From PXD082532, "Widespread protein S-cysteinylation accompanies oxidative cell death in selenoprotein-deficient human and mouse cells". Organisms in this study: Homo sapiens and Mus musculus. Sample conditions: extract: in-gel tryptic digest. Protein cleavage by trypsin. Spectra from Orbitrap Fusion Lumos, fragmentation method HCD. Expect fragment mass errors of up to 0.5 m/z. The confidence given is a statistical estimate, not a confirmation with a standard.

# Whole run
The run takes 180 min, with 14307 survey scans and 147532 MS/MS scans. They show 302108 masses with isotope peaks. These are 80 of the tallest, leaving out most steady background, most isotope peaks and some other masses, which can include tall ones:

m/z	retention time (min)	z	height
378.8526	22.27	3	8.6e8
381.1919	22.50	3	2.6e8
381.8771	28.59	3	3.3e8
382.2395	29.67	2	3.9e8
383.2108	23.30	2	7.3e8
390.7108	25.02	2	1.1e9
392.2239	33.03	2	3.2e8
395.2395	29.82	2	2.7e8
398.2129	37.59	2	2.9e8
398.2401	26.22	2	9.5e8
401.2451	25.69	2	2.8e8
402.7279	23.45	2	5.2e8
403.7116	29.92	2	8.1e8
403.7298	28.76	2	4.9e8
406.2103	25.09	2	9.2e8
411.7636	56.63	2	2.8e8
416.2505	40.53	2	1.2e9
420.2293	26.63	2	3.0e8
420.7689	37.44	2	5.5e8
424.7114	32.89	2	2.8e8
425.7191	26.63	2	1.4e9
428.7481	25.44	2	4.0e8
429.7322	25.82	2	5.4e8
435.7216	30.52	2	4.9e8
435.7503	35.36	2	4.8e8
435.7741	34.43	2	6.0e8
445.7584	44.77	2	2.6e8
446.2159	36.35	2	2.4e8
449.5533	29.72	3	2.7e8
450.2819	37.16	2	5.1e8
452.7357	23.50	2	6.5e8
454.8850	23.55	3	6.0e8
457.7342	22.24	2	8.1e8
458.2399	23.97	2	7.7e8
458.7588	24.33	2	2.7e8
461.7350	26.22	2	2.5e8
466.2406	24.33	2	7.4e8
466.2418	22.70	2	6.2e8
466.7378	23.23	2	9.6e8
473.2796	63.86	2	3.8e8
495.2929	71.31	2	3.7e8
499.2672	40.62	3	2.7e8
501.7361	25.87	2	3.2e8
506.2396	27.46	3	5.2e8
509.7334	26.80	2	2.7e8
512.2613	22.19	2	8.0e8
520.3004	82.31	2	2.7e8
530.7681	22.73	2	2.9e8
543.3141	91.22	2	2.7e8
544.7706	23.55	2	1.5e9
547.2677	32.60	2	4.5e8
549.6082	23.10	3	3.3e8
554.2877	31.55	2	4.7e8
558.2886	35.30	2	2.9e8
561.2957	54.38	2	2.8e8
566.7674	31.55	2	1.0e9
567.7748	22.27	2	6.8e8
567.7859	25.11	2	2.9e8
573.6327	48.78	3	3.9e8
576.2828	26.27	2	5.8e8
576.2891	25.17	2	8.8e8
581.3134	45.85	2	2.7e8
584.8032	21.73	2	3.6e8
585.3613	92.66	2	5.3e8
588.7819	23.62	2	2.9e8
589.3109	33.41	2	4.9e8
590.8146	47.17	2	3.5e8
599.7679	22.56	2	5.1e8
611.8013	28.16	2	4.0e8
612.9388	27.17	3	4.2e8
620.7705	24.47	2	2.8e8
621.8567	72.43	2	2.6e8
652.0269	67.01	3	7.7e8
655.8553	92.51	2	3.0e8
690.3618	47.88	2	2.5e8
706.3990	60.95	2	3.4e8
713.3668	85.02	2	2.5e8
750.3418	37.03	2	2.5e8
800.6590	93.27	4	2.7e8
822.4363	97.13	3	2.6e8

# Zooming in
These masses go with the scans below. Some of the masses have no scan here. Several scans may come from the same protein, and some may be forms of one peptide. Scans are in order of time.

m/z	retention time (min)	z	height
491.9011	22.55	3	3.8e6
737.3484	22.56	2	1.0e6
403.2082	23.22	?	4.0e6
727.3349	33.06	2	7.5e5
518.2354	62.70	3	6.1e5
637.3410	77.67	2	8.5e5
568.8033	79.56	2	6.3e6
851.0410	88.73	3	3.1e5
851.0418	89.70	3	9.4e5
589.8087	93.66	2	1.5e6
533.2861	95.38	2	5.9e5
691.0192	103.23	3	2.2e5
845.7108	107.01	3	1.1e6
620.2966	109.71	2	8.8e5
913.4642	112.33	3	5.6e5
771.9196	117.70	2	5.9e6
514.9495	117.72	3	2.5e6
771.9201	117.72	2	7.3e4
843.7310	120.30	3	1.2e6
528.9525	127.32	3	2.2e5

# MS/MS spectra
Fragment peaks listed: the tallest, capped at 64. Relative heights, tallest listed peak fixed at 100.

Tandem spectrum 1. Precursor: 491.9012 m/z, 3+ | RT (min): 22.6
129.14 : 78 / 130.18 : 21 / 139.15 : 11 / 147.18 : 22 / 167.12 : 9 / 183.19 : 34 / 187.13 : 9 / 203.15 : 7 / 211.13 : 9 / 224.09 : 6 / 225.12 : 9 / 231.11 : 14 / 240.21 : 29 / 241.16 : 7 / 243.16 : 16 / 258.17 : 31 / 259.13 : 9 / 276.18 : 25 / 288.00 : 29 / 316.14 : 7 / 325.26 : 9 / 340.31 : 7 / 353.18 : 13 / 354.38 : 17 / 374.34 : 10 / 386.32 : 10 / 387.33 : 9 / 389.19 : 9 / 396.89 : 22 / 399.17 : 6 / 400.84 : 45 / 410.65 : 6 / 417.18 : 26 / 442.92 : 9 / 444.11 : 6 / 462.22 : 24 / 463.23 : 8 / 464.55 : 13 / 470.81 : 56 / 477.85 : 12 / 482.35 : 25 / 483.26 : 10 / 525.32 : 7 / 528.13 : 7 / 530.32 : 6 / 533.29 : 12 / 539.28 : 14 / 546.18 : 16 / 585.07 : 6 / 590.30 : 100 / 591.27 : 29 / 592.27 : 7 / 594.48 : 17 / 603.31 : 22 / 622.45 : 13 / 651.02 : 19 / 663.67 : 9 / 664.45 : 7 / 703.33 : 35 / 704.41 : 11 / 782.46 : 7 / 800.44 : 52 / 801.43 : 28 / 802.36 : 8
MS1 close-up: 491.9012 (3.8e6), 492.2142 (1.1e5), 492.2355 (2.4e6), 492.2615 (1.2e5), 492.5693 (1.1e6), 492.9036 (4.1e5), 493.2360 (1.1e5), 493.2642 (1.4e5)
Fragment annotation: y1 +K at 147.18, y2 +E at 276.18, y4 +GE at 462.22, y5 +A at 533.29, y6 +G at 590.30, y7 +I at 703.33, y8 +P at 800.44, y8^2 at 400.84, y12^2 at 622.45, y13^2 +G at 651.02, b2 +[Delta:H(2)C(2)]-M[Oxidation]G at 231.11, b4 +GE at 417.18, b5 +E at 546.18, b7^2 +KP at 386.32, b8^2 +I at 442.92, y1-H2O at 129.14, y2-H2O at 258.17, y8-H2O at 782.46, b4-H2O at 399.17, b5-H2O at 528.13, a4 at 389.19, y4 M+1 at 463.23, y6 M+1 at 591.27, y7 M+1 at 704.41, y8 M+1 at 801.43
Peptide: [Delta:H(2)C(2)]-M[Oxidation]GGEEKPIGAGEEK, probable, 90%

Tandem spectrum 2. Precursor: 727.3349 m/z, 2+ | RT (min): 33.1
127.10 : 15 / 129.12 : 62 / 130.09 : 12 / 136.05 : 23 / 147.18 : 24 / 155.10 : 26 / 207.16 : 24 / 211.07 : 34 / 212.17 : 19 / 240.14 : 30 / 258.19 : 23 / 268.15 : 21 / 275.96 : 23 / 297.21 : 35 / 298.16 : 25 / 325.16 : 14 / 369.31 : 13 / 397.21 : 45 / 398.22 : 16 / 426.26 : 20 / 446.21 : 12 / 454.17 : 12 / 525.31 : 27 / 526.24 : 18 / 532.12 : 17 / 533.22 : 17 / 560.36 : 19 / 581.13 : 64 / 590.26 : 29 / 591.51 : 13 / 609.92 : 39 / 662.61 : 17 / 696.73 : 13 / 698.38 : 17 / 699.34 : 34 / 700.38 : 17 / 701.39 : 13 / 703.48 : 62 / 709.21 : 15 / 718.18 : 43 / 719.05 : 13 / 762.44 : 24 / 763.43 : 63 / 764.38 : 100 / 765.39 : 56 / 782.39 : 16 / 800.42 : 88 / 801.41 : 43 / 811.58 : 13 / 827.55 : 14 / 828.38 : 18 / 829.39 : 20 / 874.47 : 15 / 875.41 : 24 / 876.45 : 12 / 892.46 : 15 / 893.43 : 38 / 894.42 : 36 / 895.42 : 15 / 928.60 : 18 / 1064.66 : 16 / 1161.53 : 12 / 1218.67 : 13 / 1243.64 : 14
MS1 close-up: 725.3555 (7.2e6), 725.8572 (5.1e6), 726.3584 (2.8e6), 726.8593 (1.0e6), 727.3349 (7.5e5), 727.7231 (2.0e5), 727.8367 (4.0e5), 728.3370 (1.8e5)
Fragment annotation: -
Peptide: unassigned

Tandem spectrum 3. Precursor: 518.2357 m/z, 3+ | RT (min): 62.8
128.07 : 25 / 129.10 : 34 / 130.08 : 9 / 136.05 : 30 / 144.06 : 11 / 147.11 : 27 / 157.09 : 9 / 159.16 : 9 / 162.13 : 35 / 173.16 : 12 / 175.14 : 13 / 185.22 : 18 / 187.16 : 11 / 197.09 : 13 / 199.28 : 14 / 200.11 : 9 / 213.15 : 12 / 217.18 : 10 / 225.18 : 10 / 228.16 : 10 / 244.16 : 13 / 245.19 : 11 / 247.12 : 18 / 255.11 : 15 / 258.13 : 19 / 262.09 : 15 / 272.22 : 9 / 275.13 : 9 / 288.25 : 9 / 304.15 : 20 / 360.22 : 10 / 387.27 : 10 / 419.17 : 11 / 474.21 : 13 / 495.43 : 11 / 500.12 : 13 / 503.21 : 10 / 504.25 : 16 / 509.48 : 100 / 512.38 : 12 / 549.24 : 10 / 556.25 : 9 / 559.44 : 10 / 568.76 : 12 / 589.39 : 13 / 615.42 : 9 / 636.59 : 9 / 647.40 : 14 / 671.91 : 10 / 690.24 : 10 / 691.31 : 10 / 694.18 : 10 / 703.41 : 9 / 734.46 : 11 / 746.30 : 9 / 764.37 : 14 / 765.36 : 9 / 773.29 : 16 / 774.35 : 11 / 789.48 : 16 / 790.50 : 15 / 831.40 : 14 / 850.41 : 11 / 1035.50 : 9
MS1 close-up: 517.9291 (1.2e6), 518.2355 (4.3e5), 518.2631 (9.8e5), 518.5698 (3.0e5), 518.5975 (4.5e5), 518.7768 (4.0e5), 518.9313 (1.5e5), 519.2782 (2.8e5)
Fragment annotation: y1 +K at 147.11, y2 +D at 262.09, y5 +DGD at 549.24, y7 +SH at 773.29, y7^2 at 387.27, y9 +YV at 1035.50, y10^2 +T at 568.76, b2 +[Acetyl]-FN at 304.15, y1-H2O at 129.10, y2-H2O at 244.16, y9-H2O^2 at 509.48, a1 at 162.13, precursor-H2O^3 at 512.38, Y immonium at 136.05
Peptide: [Acetyl]-FNLTYVSHDGDDK, probable, 85%; alternatively something unlisted, outside chance, 15%

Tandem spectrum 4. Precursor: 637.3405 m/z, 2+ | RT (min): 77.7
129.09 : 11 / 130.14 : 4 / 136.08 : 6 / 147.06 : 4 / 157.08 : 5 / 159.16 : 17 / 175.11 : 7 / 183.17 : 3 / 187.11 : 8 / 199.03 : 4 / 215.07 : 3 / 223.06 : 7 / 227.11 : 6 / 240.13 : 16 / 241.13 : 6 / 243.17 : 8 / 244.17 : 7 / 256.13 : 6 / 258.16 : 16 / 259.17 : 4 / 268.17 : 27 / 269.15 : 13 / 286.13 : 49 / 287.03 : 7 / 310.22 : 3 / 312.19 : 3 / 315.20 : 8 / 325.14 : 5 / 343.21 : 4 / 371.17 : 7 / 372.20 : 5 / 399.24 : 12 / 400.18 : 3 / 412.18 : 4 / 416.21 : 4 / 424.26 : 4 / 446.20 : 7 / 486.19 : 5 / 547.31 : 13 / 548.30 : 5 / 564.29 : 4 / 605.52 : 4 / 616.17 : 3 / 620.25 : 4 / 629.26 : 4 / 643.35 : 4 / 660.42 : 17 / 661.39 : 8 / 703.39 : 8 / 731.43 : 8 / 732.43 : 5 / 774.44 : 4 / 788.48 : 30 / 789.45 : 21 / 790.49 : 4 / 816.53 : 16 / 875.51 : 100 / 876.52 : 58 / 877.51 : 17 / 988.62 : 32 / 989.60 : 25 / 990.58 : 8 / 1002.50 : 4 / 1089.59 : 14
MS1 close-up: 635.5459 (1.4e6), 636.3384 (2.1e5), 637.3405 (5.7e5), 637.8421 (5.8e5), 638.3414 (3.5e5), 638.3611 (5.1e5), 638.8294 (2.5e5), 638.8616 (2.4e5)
Fragment annotation: y1 +R at 175.11, y4 +GLT at 446.20, y5 +T at 547.31, y6 +L at 660.42, y7 +A at 731.43, y8 +G at 788.48, y9 +S at 875.51, y10 +L at 988.62, b2 +[Acetyl]-NE at 286.13, b3 +L at 399.24, b4 +S at 486.19, y6-NH3 at 643.35, b2-H2O at 268.17, a1 at 129.09, a2 at 258.16, b3 M+1 at 400.18, y5 M+1 at 548.30, y6 M+1 at 661.39, y9 M+1 at 876.52, y10 M+1 at 989.60
Peptide: [Acetyl]-NELSGALTGLTR, probable, 85%; alternatively something unlisted, outside chance, 15%

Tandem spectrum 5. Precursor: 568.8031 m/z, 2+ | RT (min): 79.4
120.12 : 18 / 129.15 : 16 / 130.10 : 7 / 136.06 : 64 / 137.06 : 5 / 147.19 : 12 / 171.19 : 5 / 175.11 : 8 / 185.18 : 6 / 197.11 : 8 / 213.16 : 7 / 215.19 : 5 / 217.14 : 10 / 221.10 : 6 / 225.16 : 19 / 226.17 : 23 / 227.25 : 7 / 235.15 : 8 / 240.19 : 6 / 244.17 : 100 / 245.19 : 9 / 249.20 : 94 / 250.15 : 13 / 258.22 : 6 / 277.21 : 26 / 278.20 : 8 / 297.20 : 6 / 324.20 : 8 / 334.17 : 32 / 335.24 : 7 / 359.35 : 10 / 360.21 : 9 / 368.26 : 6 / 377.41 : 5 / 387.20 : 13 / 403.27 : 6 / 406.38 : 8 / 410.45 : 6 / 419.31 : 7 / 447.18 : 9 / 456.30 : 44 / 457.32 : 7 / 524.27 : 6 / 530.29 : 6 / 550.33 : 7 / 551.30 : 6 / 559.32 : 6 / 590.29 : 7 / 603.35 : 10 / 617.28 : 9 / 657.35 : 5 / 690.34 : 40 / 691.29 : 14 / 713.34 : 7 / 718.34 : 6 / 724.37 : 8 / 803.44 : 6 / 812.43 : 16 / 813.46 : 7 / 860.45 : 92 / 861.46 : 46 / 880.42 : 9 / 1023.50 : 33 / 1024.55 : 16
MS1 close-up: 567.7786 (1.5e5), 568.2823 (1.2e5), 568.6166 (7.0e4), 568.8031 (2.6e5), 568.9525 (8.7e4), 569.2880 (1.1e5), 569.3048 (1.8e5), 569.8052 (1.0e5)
Fragment annotation: y1 +K at 147.19, y2 +P at 244.17, y3 +D at 359.35, y4 +P at 456.30, y5 +F at 603.35, y6 +S at 690.34, y7 +I at 803.44, y8 +G at 860.45, y9 +Y at 1023.50, b2 +IY at 277.21, b3 +G at 334.17, b4 +I at 447.18, y1-H2O at 129.15, y2-H2O at 226.17, a2 at 249.20, a4 at 419.31, F immonium at 120.12, Y immonium at 136.06, y4 M+1 at 457.32, y6 M+1 at 691.29, y8 M+1 at 861.46, y9 M+1 at 1024.55
Peptide: IYGISFPDPK, secure, 99%

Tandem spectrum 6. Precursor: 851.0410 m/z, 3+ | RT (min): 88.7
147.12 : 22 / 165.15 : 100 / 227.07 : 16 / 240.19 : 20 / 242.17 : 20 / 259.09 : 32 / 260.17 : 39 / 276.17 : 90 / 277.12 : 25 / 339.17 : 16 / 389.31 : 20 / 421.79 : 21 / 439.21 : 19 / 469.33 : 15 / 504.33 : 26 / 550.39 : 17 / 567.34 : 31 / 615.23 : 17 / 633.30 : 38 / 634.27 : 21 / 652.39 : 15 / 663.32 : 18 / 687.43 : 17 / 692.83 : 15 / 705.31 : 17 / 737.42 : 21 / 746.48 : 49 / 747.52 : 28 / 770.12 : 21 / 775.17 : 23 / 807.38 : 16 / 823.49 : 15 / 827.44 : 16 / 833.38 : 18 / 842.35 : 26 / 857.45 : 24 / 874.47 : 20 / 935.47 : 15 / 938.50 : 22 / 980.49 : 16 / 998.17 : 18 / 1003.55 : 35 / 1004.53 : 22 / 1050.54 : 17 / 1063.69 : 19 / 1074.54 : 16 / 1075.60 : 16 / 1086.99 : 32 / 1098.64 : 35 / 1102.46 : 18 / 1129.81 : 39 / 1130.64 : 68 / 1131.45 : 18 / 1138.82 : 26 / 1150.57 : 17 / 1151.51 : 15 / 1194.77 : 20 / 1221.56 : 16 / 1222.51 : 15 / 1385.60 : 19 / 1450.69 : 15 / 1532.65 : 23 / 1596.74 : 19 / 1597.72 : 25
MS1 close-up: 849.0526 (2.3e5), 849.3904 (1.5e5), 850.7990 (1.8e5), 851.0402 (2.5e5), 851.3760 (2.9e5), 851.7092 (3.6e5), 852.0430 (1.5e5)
Fragment annotation: y1 +K at 147.12, y2 +I at 260.17, y3 +E at 389.31, y4 +D at 504.33, y5 +E at 633.30, y6 +I at 746.48, y7 +Q at 874.47, y8 +E at 1003.55, y9 +M[Oxidation] at 1150.57, y10 +A at 1221.56, y12 +FC[Nethylmaleimide] at 1596.74, y18^2 at 1138.82, b2 +FQ at 276.17, b6 at 705.31, b7 +H at 842.35, b7^2 at 421.79, b9 +IF at 1102.46, b12^2 +C[Nethylmaleimide]AM[Oxidation] at 775.17, y2-H2O at 242.17, y5-H2O at 615.23, y7-NH3 at 857.45, b2-NH3 at 259.09, b8-NH3 at 938.50, y17^2 or a9 at 1074.54, y6 M+1 at 747.52, y8 M+1 at 1004.53, y9 M+1 at 1151.51, y10 M+1 at 1222.51
Peptide: FQQDDAHIFC[Nethylmaleimide]AM[Oxidation]EQIEDEIK, secure, 99%

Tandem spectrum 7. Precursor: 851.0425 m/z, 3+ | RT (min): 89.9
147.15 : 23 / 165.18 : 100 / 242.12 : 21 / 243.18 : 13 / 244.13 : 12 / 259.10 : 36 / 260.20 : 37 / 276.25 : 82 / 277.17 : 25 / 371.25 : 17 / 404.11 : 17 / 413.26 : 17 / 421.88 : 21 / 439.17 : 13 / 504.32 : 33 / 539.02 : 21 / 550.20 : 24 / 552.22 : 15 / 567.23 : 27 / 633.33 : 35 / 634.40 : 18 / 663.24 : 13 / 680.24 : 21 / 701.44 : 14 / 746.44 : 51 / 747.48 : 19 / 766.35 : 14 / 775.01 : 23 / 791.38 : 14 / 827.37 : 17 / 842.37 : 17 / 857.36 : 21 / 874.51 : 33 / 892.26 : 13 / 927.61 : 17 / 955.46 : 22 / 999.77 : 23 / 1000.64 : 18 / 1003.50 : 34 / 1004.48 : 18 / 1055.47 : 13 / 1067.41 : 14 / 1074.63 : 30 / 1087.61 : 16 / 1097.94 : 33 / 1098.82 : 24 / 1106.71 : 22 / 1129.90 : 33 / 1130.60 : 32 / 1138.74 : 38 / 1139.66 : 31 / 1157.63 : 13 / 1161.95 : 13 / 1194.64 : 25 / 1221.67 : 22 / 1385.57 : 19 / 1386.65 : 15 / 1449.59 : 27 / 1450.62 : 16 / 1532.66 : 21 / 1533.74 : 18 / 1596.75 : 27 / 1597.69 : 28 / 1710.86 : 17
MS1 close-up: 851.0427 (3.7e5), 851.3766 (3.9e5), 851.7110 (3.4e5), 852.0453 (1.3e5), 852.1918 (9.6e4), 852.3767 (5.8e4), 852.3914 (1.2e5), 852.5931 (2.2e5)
The same precursor as scan 6. Shared peaks include that scan's y4, y5, y6, y7, y8, y10, y12 and y18^2.
Fragment annotation: y1 +K at 147.15, y2 +I at 260.20, y4 +DE at 504.32, y5 +E at 633.33, y6 +I at 746.44, y7 +Q at 874.51, y8 +E at 1003.50, y10 +AM[Oxidation] at 1221.67, y11 +C[Nethylmaleimide] at 1449.59, y12 +F at 1596.75, y17^2 at 1074.63, y18^2 +Q at 1138.74, b2 +FQ at 276.25, b3 +Q at 404.11, b7 at 842.37, b7^2 at 421.88, b8 +I at 955.46, b11^2 +FC[Nethylmaleimide]A at 701.44, b12^2 +M[Oxidation] at 775.01, y3-H2O at 371.25, b2-NH3 at 259.10, y5 M+1 at 634.40, y6 M+1 at 747.48, y8 M+1 at 1004.48, y11 M+1 at 1450.62, y12 M+1 at 1597.69
Peptide: FQQDDAHIFC[Nethylmaleimide]AM[Oxidation]EQIEDEIK, secure, 99%

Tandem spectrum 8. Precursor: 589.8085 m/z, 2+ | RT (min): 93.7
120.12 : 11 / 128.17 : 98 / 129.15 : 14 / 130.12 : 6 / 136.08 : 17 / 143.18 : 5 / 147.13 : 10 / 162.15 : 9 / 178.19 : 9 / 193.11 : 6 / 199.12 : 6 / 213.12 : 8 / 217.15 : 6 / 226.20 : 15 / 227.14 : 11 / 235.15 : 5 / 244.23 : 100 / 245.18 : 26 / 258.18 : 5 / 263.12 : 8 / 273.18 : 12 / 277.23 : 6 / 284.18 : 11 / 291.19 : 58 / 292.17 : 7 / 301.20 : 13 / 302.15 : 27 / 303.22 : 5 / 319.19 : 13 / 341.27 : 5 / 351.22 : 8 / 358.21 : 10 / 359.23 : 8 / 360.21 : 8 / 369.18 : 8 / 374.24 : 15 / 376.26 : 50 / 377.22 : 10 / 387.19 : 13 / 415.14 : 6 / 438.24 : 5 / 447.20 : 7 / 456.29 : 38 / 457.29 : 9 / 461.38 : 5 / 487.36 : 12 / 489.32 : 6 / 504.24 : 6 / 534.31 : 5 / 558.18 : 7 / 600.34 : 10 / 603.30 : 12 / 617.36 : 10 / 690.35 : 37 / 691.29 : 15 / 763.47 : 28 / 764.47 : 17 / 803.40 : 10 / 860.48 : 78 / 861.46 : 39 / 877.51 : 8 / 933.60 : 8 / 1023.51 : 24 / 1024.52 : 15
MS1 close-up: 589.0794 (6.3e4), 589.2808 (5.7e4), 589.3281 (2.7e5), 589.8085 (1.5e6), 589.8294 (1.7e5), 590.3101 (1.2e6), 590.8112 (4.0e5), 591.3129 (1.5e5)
Compared with scan 5, the neutral mass is about 42.01 Da heavier. Recurring here: scan 5's y1, y2, y4, y5, y6, y7, y8 and y9. Moved by the same mass: scan 5's b2 to 319.19, b3 to 376.26, b4 to 489.32.
Fragment annotation: y1 +K at 147.13, y2 +P at 244.23, y4 +PD at 456.29, y5 +F at 603.30, y6 +S at 690.35, y7 +I at 803.40, y8 +G at 860.48, y9 +Y at 1023.51, b2 +[Acetyl]-IY at 319.19, b3 +G at 376.26, b4 +I at 489.32, y2-H2O at 226.20, y3-H2O at 341.27, y4-H2O at 438.24, b2-H2O at 301.20, b3-H2O at 358.21, b5-H2O at 558.18, a1 at 128.17, a2 at 291.19, a4 at 461.38, y5^2 or b2-NH3 at 302.15, F immonium at 120.12, Y immonium at 136.08, b3 M+1 at 377.22, y4 M+1 at 457.29, y6 M+1 at 691.29, y8 M+1 at 861.46, y9 M+1 at 1024.52
Peptide: [Acetyl]-IYGISFPDPK, probable, 85%; alternatively something unlisted, outside chance, 15%

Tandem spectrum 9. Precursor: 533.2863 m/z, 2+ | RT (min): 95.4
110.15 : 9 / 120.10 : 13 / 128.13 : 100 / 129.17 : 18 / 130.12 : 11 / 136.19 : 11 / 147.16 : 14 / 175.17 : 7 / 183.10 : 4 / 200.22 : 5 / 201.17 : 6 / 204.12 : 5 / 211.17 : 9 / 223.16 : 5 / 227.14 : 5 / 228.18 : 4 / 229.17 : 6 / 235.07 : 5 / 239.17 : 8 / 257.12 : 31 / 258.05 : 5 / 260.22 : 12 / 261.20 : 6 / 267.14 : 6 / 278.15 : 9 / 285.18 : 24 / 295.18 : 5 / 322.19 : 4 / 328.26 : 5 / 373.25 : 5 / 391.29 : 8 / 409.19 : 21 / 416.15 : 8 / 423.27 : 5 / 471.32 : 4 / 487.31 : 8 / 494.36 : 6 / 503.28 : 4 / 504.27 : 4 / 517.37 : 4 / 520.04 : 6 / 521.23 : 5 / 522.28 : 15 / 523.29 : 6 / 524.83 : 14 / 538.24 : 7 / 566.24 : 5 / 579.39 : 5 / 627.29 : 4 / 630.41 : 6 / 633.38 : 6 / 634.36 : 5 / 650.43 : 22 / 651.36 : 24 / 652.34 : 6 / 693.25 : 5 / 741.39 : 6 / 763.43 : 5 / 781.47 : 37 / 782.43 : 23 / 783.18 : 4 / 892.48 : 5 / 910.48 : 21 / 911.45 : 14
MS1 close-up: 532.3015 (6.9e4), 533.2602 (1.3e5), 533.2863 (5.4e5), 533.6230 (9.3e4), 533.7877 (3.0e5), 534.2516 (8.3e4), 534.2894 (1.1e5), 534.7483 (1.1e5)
Fragment annotation: y1 +K at 147.16, y2 +L at 260.22, y3 +I at 373.25, y4 +N at 487.31, y5 +Y at 650.43, y6 +M at 781.47, y6^2 at 391.29, y7 +E at 910.48, b2 +[Acetyl]-LE at 285.18, b3 +M at 416.15, b4 +Y at 579.39, b5 +N at 693.25, y5-NH3 at 633.38, y6-H2O at 763.43, y7-H2O at 892.48, b2-H2O at 267.14, a1 at 128.13, a2 at 257.12, Y immonium at 136.19, y6 M+1 at 782.43, y7 M+1 at 911.45
Peptide: [Acetyl]-LEMYNILK, probable, 85%; alternatively something unlisted, outside chance, 15%

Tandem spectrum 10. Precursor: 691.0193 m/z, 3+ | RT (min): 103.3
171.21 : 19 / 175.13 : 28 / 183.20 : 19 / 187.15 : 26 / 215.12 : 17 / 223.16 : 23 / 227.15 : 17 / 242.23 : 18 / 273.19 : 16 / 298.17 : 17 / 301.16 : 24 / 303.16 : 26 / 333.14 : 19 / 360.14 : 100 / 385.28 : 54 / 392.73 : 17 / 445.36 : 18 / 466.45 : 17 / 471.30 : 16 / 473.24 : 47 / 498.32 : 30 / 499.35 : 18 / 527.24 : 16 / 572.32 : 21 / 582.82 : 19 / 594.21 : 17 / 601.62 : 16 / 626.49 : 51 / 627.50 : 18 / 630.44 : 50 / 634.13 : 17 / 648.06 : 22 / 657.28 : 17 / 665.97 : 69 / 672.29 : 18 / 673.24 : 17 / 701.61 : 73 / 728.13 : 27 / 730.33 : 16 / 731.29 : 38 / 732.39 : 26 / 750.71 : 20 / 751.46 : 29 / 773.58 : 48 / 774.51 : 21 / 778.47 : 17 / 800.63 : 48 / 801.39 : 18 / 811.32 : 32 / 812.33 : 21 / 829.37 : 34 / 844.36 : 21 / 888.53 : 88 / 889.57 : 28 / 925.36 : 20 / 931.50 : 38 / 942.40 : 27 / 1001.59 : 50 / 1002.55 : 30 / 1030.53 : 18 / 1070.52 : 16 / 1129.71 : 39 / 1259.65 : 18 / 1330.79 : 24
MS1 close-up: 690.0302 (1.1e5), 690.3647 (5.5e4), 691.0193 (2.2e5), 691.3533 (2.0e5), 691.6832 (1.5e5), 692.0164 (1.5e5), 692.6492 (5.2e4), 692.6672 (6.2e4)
Fragment annotation: y1 +R at 175.13, y3 +PI at 385.28, y4 +L at 498.32, y5 +Q at 626.49, y6 +F at 773.58, y7 +D at 888.53, y8 +L at 1001.59, y9 +Q at 1129.71, y11^2 +TI at 672.29, b2 +YH at 301.16, b3^2 +Q at 215.12, b4 +C[Nethylmaleimide] at 657.28, b6 +AT at 829.37, b7 +I at 942.40, b8 +Q at 1070.52, b13^2 at 844.36, b6-H2O at 811.32, b7-NH3 at 925.36, b12-H2O^2 at 778.47, a2 at 273.19, y5 M+1 at 627.50, y6 M+1 at 774.51, y7 M+1 at 889.57, y8 M+1 at 1002.55
Peptide: YHQC[Nethylmaleimide]ATIQLDFQLPIR, secure, 99%

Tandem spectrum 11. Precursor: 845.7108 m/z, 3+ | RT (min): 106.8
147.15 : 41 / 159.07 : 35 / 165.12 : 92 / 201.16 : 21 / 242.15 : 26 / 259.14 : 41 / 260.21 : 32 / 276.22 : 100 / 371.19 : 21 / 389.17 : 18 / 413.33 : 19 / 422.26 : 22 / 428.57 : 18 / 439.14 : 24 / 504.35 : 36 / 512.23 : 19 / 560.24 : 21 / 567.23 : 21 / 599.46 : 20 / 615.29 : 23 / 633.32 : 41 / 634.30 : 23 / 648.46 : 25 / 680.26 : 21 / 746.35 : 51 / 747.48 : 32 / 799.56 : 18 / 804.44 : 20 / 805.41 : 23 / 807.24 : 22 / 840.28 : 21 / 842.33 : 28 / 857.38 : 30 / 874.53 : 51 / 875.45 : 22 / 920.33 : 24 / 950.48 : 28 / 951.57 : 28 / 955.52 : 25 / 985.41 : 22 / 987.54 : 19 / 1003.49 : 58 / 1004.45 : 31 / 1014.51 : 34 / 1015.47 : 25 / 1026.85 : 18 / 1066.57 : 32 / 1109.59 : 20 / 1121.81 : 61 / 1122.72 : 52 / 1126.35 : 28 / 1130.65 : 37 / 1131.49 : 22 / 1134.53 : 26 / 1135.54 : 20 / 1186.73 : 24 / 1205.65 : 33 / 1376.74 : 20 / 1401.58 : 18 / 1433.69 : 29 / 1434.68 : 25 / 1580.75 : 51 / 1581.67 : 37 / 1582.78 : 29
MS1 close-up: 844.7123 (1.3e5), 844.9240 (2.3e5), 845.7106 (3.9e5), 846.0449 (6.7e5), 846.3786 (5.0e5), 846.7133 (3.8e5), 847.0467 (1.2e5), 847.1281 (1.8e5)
Compared with scan 6, this peptide measures about 15.99 Da lighter. Shared peaks include that scan's y1, y2, y3, y4, y5, y6, y7 and y8. Moved by the same mass, divided by the ion's charge: scan 6's y9 to 1134.53, y10 to 1205.65, y12 to 1580.75, y18^2 to 1130.65.
Fragment annotation: y1 +K at 147.15, y2 +I at 260.21, y3 +E at 389.17, y4 +D at 504.35, y5 +E at 633.32, y6 +I at 746.35, y7 +Q at 874.53, y8 +E at 1003.49, y9 +M at 1134.53, y10 +A at 1205.65, y11 +C[Nethylmaleimide] at 1433.69, y12 +F at 1580.75, y15^2 +AHI at 951.57, y17^2 +DD at 1066.57, y18^2 +Q at 1130.65, b2 +FQ at 276.22, b7 at 842.33, b8 +I at 955.52, b11 +FC[Nethylmaleimide]A at 1401.58, y2-H2O at 242.15, y3-H2O at 371.19, y5-H2O at 615.29, y7-NH3 at 857.38, b2-NH3 at 259.14, y6 M+1 at 747.48, y7 M+1 at 875.45, y8 M+1 at 1004.45, y9 M+1 at 1135.54, y11 M+1 at 1434.68, y12 M+1 at 1581.67
Peptide: FQQDDAHIFC[Nethylmaleimide]AMEQIEDEIK, secure, 99%

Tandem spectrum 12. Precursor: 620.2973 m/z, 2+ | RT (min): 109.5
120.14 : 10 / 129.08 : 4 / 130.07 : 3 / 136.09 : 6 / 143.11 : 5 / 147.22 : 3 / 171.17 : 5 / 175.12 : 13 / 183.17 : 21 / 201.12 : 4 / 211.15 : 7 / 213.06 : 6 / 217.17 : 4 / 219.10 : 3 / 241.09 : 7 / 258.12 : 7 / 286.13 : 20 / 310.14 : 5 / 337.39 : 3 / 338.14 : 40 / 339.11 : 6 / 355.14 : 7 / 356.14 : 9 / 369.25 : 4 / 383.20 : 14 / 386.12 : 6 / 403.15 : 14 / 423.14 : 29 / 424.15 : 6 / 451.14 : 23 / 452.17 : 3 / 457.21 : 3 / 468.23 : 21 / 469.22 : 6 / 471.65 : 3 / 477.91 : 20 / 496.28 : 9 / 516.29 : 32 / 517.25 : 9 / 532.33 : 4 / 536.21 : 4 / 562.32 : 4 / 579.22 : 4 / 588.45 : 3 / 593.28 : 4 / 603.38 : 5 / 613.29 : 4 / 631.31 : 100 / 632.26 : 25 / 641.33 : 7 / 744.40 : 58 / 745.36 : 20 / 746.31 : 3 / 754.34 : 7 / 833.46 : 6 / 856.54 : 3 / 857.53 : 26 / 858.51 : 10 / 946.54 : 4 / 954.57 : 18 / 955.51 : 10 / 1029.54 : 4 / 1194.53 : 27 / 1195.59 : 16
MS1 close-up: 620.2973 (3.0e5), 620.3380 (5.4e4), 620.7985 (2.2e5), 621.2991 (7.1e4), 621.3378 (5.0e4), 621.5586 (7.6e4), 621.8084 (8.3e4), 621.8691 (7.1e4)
Fragment annotation: y1 +R at 175.12, y2 +C[Nethylmaleimide] at 403.15, y3 +L at 516.29, y4 +D at 631.31, y5 +I at 744.40, y6 +L at 857.53, y7 +P at 954.57, y7^2 at 477.91, b2 +C[Nethylmaleimide]G at 286.13, b3 +P at 383.20, b4 +L at 496.28, y2-NH3 at 386.12, y4-H2O at 613.29, a1 at 201.12, a2 at 258.12, a3 at 355.14, a4 at 468.23, y3 M+1 at 517.25, y4 M+1 at 632.26, y5 M+1 at 745.36, y6 M+1 at 858.51, y7 M+1 at 955.51
Peptide: C[Nethylmaleimide]GPLIDLC[Nethylmaleimide]R, secure, 99%

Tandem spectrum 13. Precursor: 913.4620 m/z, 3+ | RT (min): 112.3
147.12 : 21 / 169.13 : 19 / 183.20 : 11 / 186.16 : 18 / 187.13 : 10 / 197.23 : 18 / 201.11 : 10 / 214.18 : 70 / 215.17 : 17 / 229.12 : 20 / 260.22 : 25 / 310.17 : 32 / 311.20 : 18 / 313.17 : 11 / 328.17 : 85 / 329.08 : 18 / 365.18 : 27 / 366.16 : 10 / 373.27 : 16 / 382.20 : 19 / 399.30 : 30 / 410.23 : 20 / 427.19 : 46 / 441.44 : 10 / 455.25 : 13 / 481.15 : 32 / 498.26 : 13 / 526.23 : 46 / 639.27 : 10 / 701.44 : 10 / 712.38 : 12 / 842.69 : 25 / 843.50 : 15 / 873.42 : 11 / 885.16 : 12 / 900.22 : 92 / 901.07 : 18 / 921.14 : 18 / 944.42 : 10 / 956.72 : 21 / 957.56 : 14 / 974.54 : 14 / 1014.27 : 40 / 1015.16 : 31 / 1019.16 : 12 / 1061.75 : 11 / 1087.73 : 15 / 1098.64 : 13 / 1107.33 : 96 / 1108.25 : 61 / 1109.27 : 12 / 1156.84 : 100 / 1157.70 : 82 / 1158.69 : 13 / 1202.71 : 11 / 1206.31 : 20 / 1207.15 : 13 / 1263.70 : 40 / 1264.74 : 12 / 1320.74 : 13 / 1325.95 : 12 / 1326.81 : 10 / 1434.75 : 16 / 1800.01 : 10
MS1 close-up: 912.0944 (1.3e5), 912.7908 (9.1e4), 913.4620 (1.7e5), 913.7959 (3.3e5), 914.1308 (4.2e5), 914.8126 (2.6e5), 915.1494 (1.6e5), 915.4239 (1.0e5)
Fragment annotation: y1 +K at 147.12, y2 +L at 260.22, y3 +L at 373.27, y7 at 944.42, y14^2 at 900.22, y15^2 +L at 956.72, y16^2 +D at 1014.27, y17^2 +W at 1107.33, y18^2 +V at 1156.84, y19^2 +V at 1206.31, b2 +VN at 214.18, b3 +N at 328.17, b4 +V at 427.19, b5 +V at 526.23, b6 +W at 712.38, b3-H2O at 310.17, b4-NH3 at 410.23, a2 at 186.16, a5 at 498.26, y13^2 or y20^3 at 842.69
Peptide: VNNVVWDLDRPLEEDC[Nethylmaleimide]TLELLK, secure, 98%

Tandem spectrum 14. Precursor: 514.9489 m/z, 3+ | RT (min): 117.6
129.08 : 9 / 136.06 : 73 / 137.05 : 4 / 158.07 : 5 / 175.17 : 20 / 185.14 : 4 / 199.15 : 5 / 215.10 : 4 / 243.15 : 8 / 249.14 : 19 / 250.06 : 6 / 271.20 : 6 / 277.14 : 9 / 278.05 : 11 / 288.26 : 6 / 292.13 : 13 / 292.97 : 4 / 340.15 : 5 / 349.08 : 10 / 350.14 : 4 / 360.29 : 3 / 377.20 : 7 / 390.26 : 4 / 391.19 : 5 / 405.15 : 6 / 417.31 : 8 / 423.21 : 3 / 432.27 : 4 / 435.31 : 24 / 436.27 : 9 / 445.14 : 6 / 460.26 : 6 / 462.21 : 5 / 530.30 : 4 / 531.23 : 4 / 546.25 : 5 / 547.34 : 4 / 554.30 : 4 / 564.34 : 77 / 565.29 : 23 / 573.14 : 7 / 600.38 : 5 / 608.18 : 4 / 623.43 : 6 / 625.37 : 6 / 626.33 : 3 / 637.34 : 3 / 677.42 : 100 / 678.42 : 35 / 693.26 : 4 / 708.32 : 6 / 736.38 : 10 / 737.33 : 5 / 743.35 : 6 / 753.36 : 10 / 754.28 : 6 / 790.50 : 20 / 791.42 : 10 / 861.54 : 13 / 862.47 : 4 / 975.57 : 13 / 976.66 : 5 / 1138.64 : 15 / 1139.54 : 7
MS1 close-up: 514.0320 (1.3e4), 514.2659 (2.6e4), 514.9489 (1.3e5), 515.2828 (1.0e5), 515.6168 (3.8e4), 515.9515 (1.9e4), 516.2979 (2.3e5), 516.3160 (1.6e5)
Fragment annotation: y1 +R at 175.17, y2 +I at 288.26, y3 +F at 435.31, y4 +E at 564.34, y5 +I at 677.42, y6 +L at 790.50, y7 +A at 861.54, y8 +N at 975.57, y9 +Y at 1138.64, y12^2 +AYI at 743.35, b2 +GA at 129.08, b3 +Y at 292.13, b4 +I at 405.15, b7 +YNA at 753.36, y1-NH3 at 158.07, y2-NH3 at 271.20, y3-H2O at 417.31, b7-NH3 at 736.38, Y immonium at 136.06, y3 M+1 at 436.27, y4 M+1 at 565.29, y5 M+1 at 678.42, b7-NH3 M+1 at 737.33, b7 M+1 at 754.28, y6 M+1 at 791.42, y7 M+1 at 862.47, y8 M+1 at 976.66, y9 M+1 at 1139.54
Peptide: GAYIYNALIEFIR, secure, 99%

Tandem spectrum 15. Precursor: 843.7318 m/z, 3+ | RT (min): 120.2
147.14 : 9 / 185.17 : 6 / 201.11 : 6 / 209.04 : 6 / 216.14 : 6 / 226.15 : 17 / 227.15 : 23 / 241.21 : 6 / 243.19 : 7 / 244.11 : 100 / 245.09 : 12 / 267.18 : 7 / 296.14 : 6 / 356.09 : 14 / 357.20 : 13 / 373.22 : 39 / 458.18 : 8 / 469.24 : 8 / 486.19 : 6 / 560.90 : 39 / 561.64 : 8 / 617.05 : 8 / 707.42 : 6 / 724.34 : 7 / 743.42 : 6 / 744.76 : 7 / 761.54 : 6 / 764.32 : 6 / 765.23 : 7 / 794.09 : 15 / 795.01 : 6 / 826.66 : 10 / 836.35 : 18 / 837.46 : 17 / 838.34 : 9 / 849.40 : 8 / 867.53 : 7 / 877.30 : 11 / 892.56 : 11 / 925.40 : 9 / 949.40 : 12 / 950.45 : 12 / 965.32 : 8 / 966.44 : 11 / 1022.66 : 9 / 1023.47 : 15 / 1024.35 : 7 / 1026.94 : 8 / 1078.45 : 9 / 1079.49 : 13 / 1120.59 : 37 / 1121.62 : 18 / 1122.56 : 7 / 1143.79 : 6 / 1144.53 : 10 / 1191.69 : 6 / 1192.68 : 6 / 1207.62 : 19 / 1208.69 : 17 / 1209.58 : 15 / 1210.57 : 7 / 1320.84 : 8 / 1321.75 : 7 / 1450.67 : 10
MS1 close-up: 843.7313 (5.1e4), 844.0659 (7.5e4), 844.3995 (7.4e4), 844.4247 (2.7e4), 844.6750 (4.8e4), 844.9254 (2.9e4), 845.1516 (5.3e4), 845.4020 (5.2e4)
Fragment annotation: y1 +K at 147.14, y7 at 966.44, y8 +G at 1023.47, y9 +P at 1120.59, y9^2 at 560.90, y13^2 at 794.09, y14^2 +F at 867.53, y16^2 +YF at 1022.66, y17^2 +L at 1079.49, b3 +DQE at 373.22, b4 +L at 486.19, y7-NH3 at 949.40, b3-NH3 at 356.09, b4-NH3 at 469.24, b7-H2O at 925.40, a2 at 216.14, b2-H2O or y2-H2O at 226.15, y2-NH3 or b2-NH3 at 227.15, b2 or y2 at 244.11, y10 or y19^2 at 1207.62, y8 M+1 at 1024.35, y9 M+1 at 1121.62
Peptide: DQELYFFHELSPGSC[Nethylmaleimide]FFLPK, secure, 99%

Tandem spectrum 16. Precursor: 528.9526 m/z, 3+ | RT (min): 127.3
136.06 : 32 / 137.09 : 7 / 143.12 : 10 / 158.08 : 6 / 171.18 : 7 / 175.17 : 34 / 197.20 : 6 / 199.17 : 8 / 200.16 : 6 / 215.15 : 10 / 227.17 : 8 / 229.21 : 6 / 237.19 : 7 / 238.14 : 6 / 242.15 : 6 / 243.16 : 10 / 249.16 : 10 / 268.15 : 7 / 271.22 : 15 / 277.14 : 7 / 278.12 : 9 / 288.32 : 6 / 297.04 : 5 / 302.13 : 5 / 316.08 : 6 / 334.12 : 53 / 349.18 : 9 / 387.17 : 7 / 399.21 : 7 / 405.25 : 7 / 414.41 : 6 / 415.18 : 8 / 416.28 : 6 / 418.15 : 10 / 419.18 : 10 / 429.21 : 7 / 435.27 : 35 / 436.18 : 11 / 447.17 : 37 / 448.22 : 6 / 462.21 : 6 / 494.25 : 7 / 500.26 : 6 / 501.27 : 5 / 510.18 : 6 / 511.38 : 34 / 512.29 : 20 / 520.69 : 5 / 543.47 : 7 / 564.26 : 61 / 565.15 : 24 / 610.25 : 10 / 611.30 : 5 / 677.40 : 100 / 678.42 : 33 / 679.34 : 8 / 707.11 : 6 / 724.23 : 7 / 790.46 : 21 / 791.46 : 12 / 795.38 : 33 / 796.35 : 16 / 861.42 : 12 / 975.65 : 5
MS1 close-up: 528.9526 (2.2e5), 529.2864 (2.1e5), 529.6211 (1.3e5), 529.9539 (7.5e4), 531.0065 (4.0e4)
Against scan 14, this peptide measures about 42.01 Da heavier. Shared peaks include that scan's y1, y2, y3, y4, y5, y6, y7 and y8. Moved by the same mass: that scan's b2 to 171.18, b3 to 334.12, b4 to 447.17, b7 to 795.38.
Fragment annotation: y1 +R at 175.17, y2 +I at 288.32, y3 +F at 435.27, y4 +E at 564.26, y5 +I at 677.40, y6 +L at 790.46, y7 +A at 861.42, y8 +N at 975.65, b2 +[Acetyl]-GA at 171.18, b3 +Y at 334.12, b4 +I at 447.17, b5 +Y at 610.25, b6 +N at 724.23, b7 +A at 795.38, b9^2 +LI at 511.38, y1-NH3 at 158.08, y2-NH3 at 271.22, y3-NH3 at 418.15, b3-H2O at 316.08, b4-H2O at 429.21, a2 at 143.12, a4 at 419.18, Y immonium at 136.06, y3 M+1 at 436.18, b4 M+1 at 448.22, y4 M+1 at 565.15, b5 M+1 at 611.30, y5 M+1 at 678.42, y6 M+1 at 791.46, b7 M+1 at 796.35
Peptide: [Acetyl]-GAYIYNALIEFIR, probable, 85%; alternatively something unlisted, outside chance, 15%

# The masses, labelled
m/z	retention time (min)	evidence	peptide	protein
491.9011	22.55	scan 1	[Delta:H(2)C(2)]-M[Oxidation]GGEEKPIGAGEEK	TARS1
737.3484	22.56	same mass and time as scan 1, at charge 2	[Delta:H(2)C(2)]-M[Oxidation]GGEEKPIGAGEEK	TARS1
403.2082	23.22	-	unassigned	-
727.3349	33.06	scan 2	unassigned	-
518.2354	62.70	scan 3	[Acetyl]-FNLTYVSHDGDDK	TARS1
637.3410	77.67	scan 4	[Acetyl]-NELSGALTGLTR	TARS1
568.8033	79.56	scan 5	IYGISFPDPK	TARS1
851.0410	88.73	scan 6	FQQDDAHIFC[Nethylmaleimide]AM[Oxidation]EQIEDEIK	TARS1
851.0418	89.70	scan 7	FQQDDAHIFC[Nethylmaleimide]AM[Oxidation]EQIEDEIK	TARS1
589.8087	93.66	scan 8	[Acetyl]-IYGISFPDPK	TARS1
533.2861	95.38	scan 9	[Acetyl]-LEMYNILK	TARS1
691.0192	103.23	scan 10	YHQC[Nethylmaleimide]ATIQLDFQLPIR	TARS1 (or a close relative)
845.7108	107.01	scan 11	FQQDDAHIFC[Nethylmaleimide]AMEQIEDEIK	TARS1
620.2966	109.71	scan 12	C[Nethylmaleimide]GPLIDLC[Nethylmaleimide]R	TARS1
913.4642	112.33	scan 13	VNNVVWDLDRPLEEDC[Nethylmaleimide]TLELLK	TARS1
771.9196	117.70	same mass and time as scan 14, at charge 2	GAYIYNALIEFIR	TARS1
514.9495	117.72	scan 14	GAYIYNALIEFIR	TARS1
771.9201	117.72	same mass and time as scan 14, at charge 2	GAYIYNALIEFIR	TARS1
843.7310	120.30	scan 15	DQELYFFHELSPGSC[Nethylmaleimide]FFLPK	TARS1
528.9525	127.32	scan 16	[Acetyl]-GAYIYNALIEFIR	TARS1

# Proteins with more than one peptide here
- Scans 1, 3, 4, 5, 6, 7, 8, 9, 10, 11, 12, 13, 14, 15 and 16: 11 peptides of Threonine--tRNA ligase 1, cytoplasmic (TARS1, P26639, Homo sapiens). These scans cover residues 13-26, 58-65, 122-143, 254-262, 297-306, 329-361, 443-454, 458-477 and 555-583 of its 723 residues. 1 of the peptides could also come from a close relative.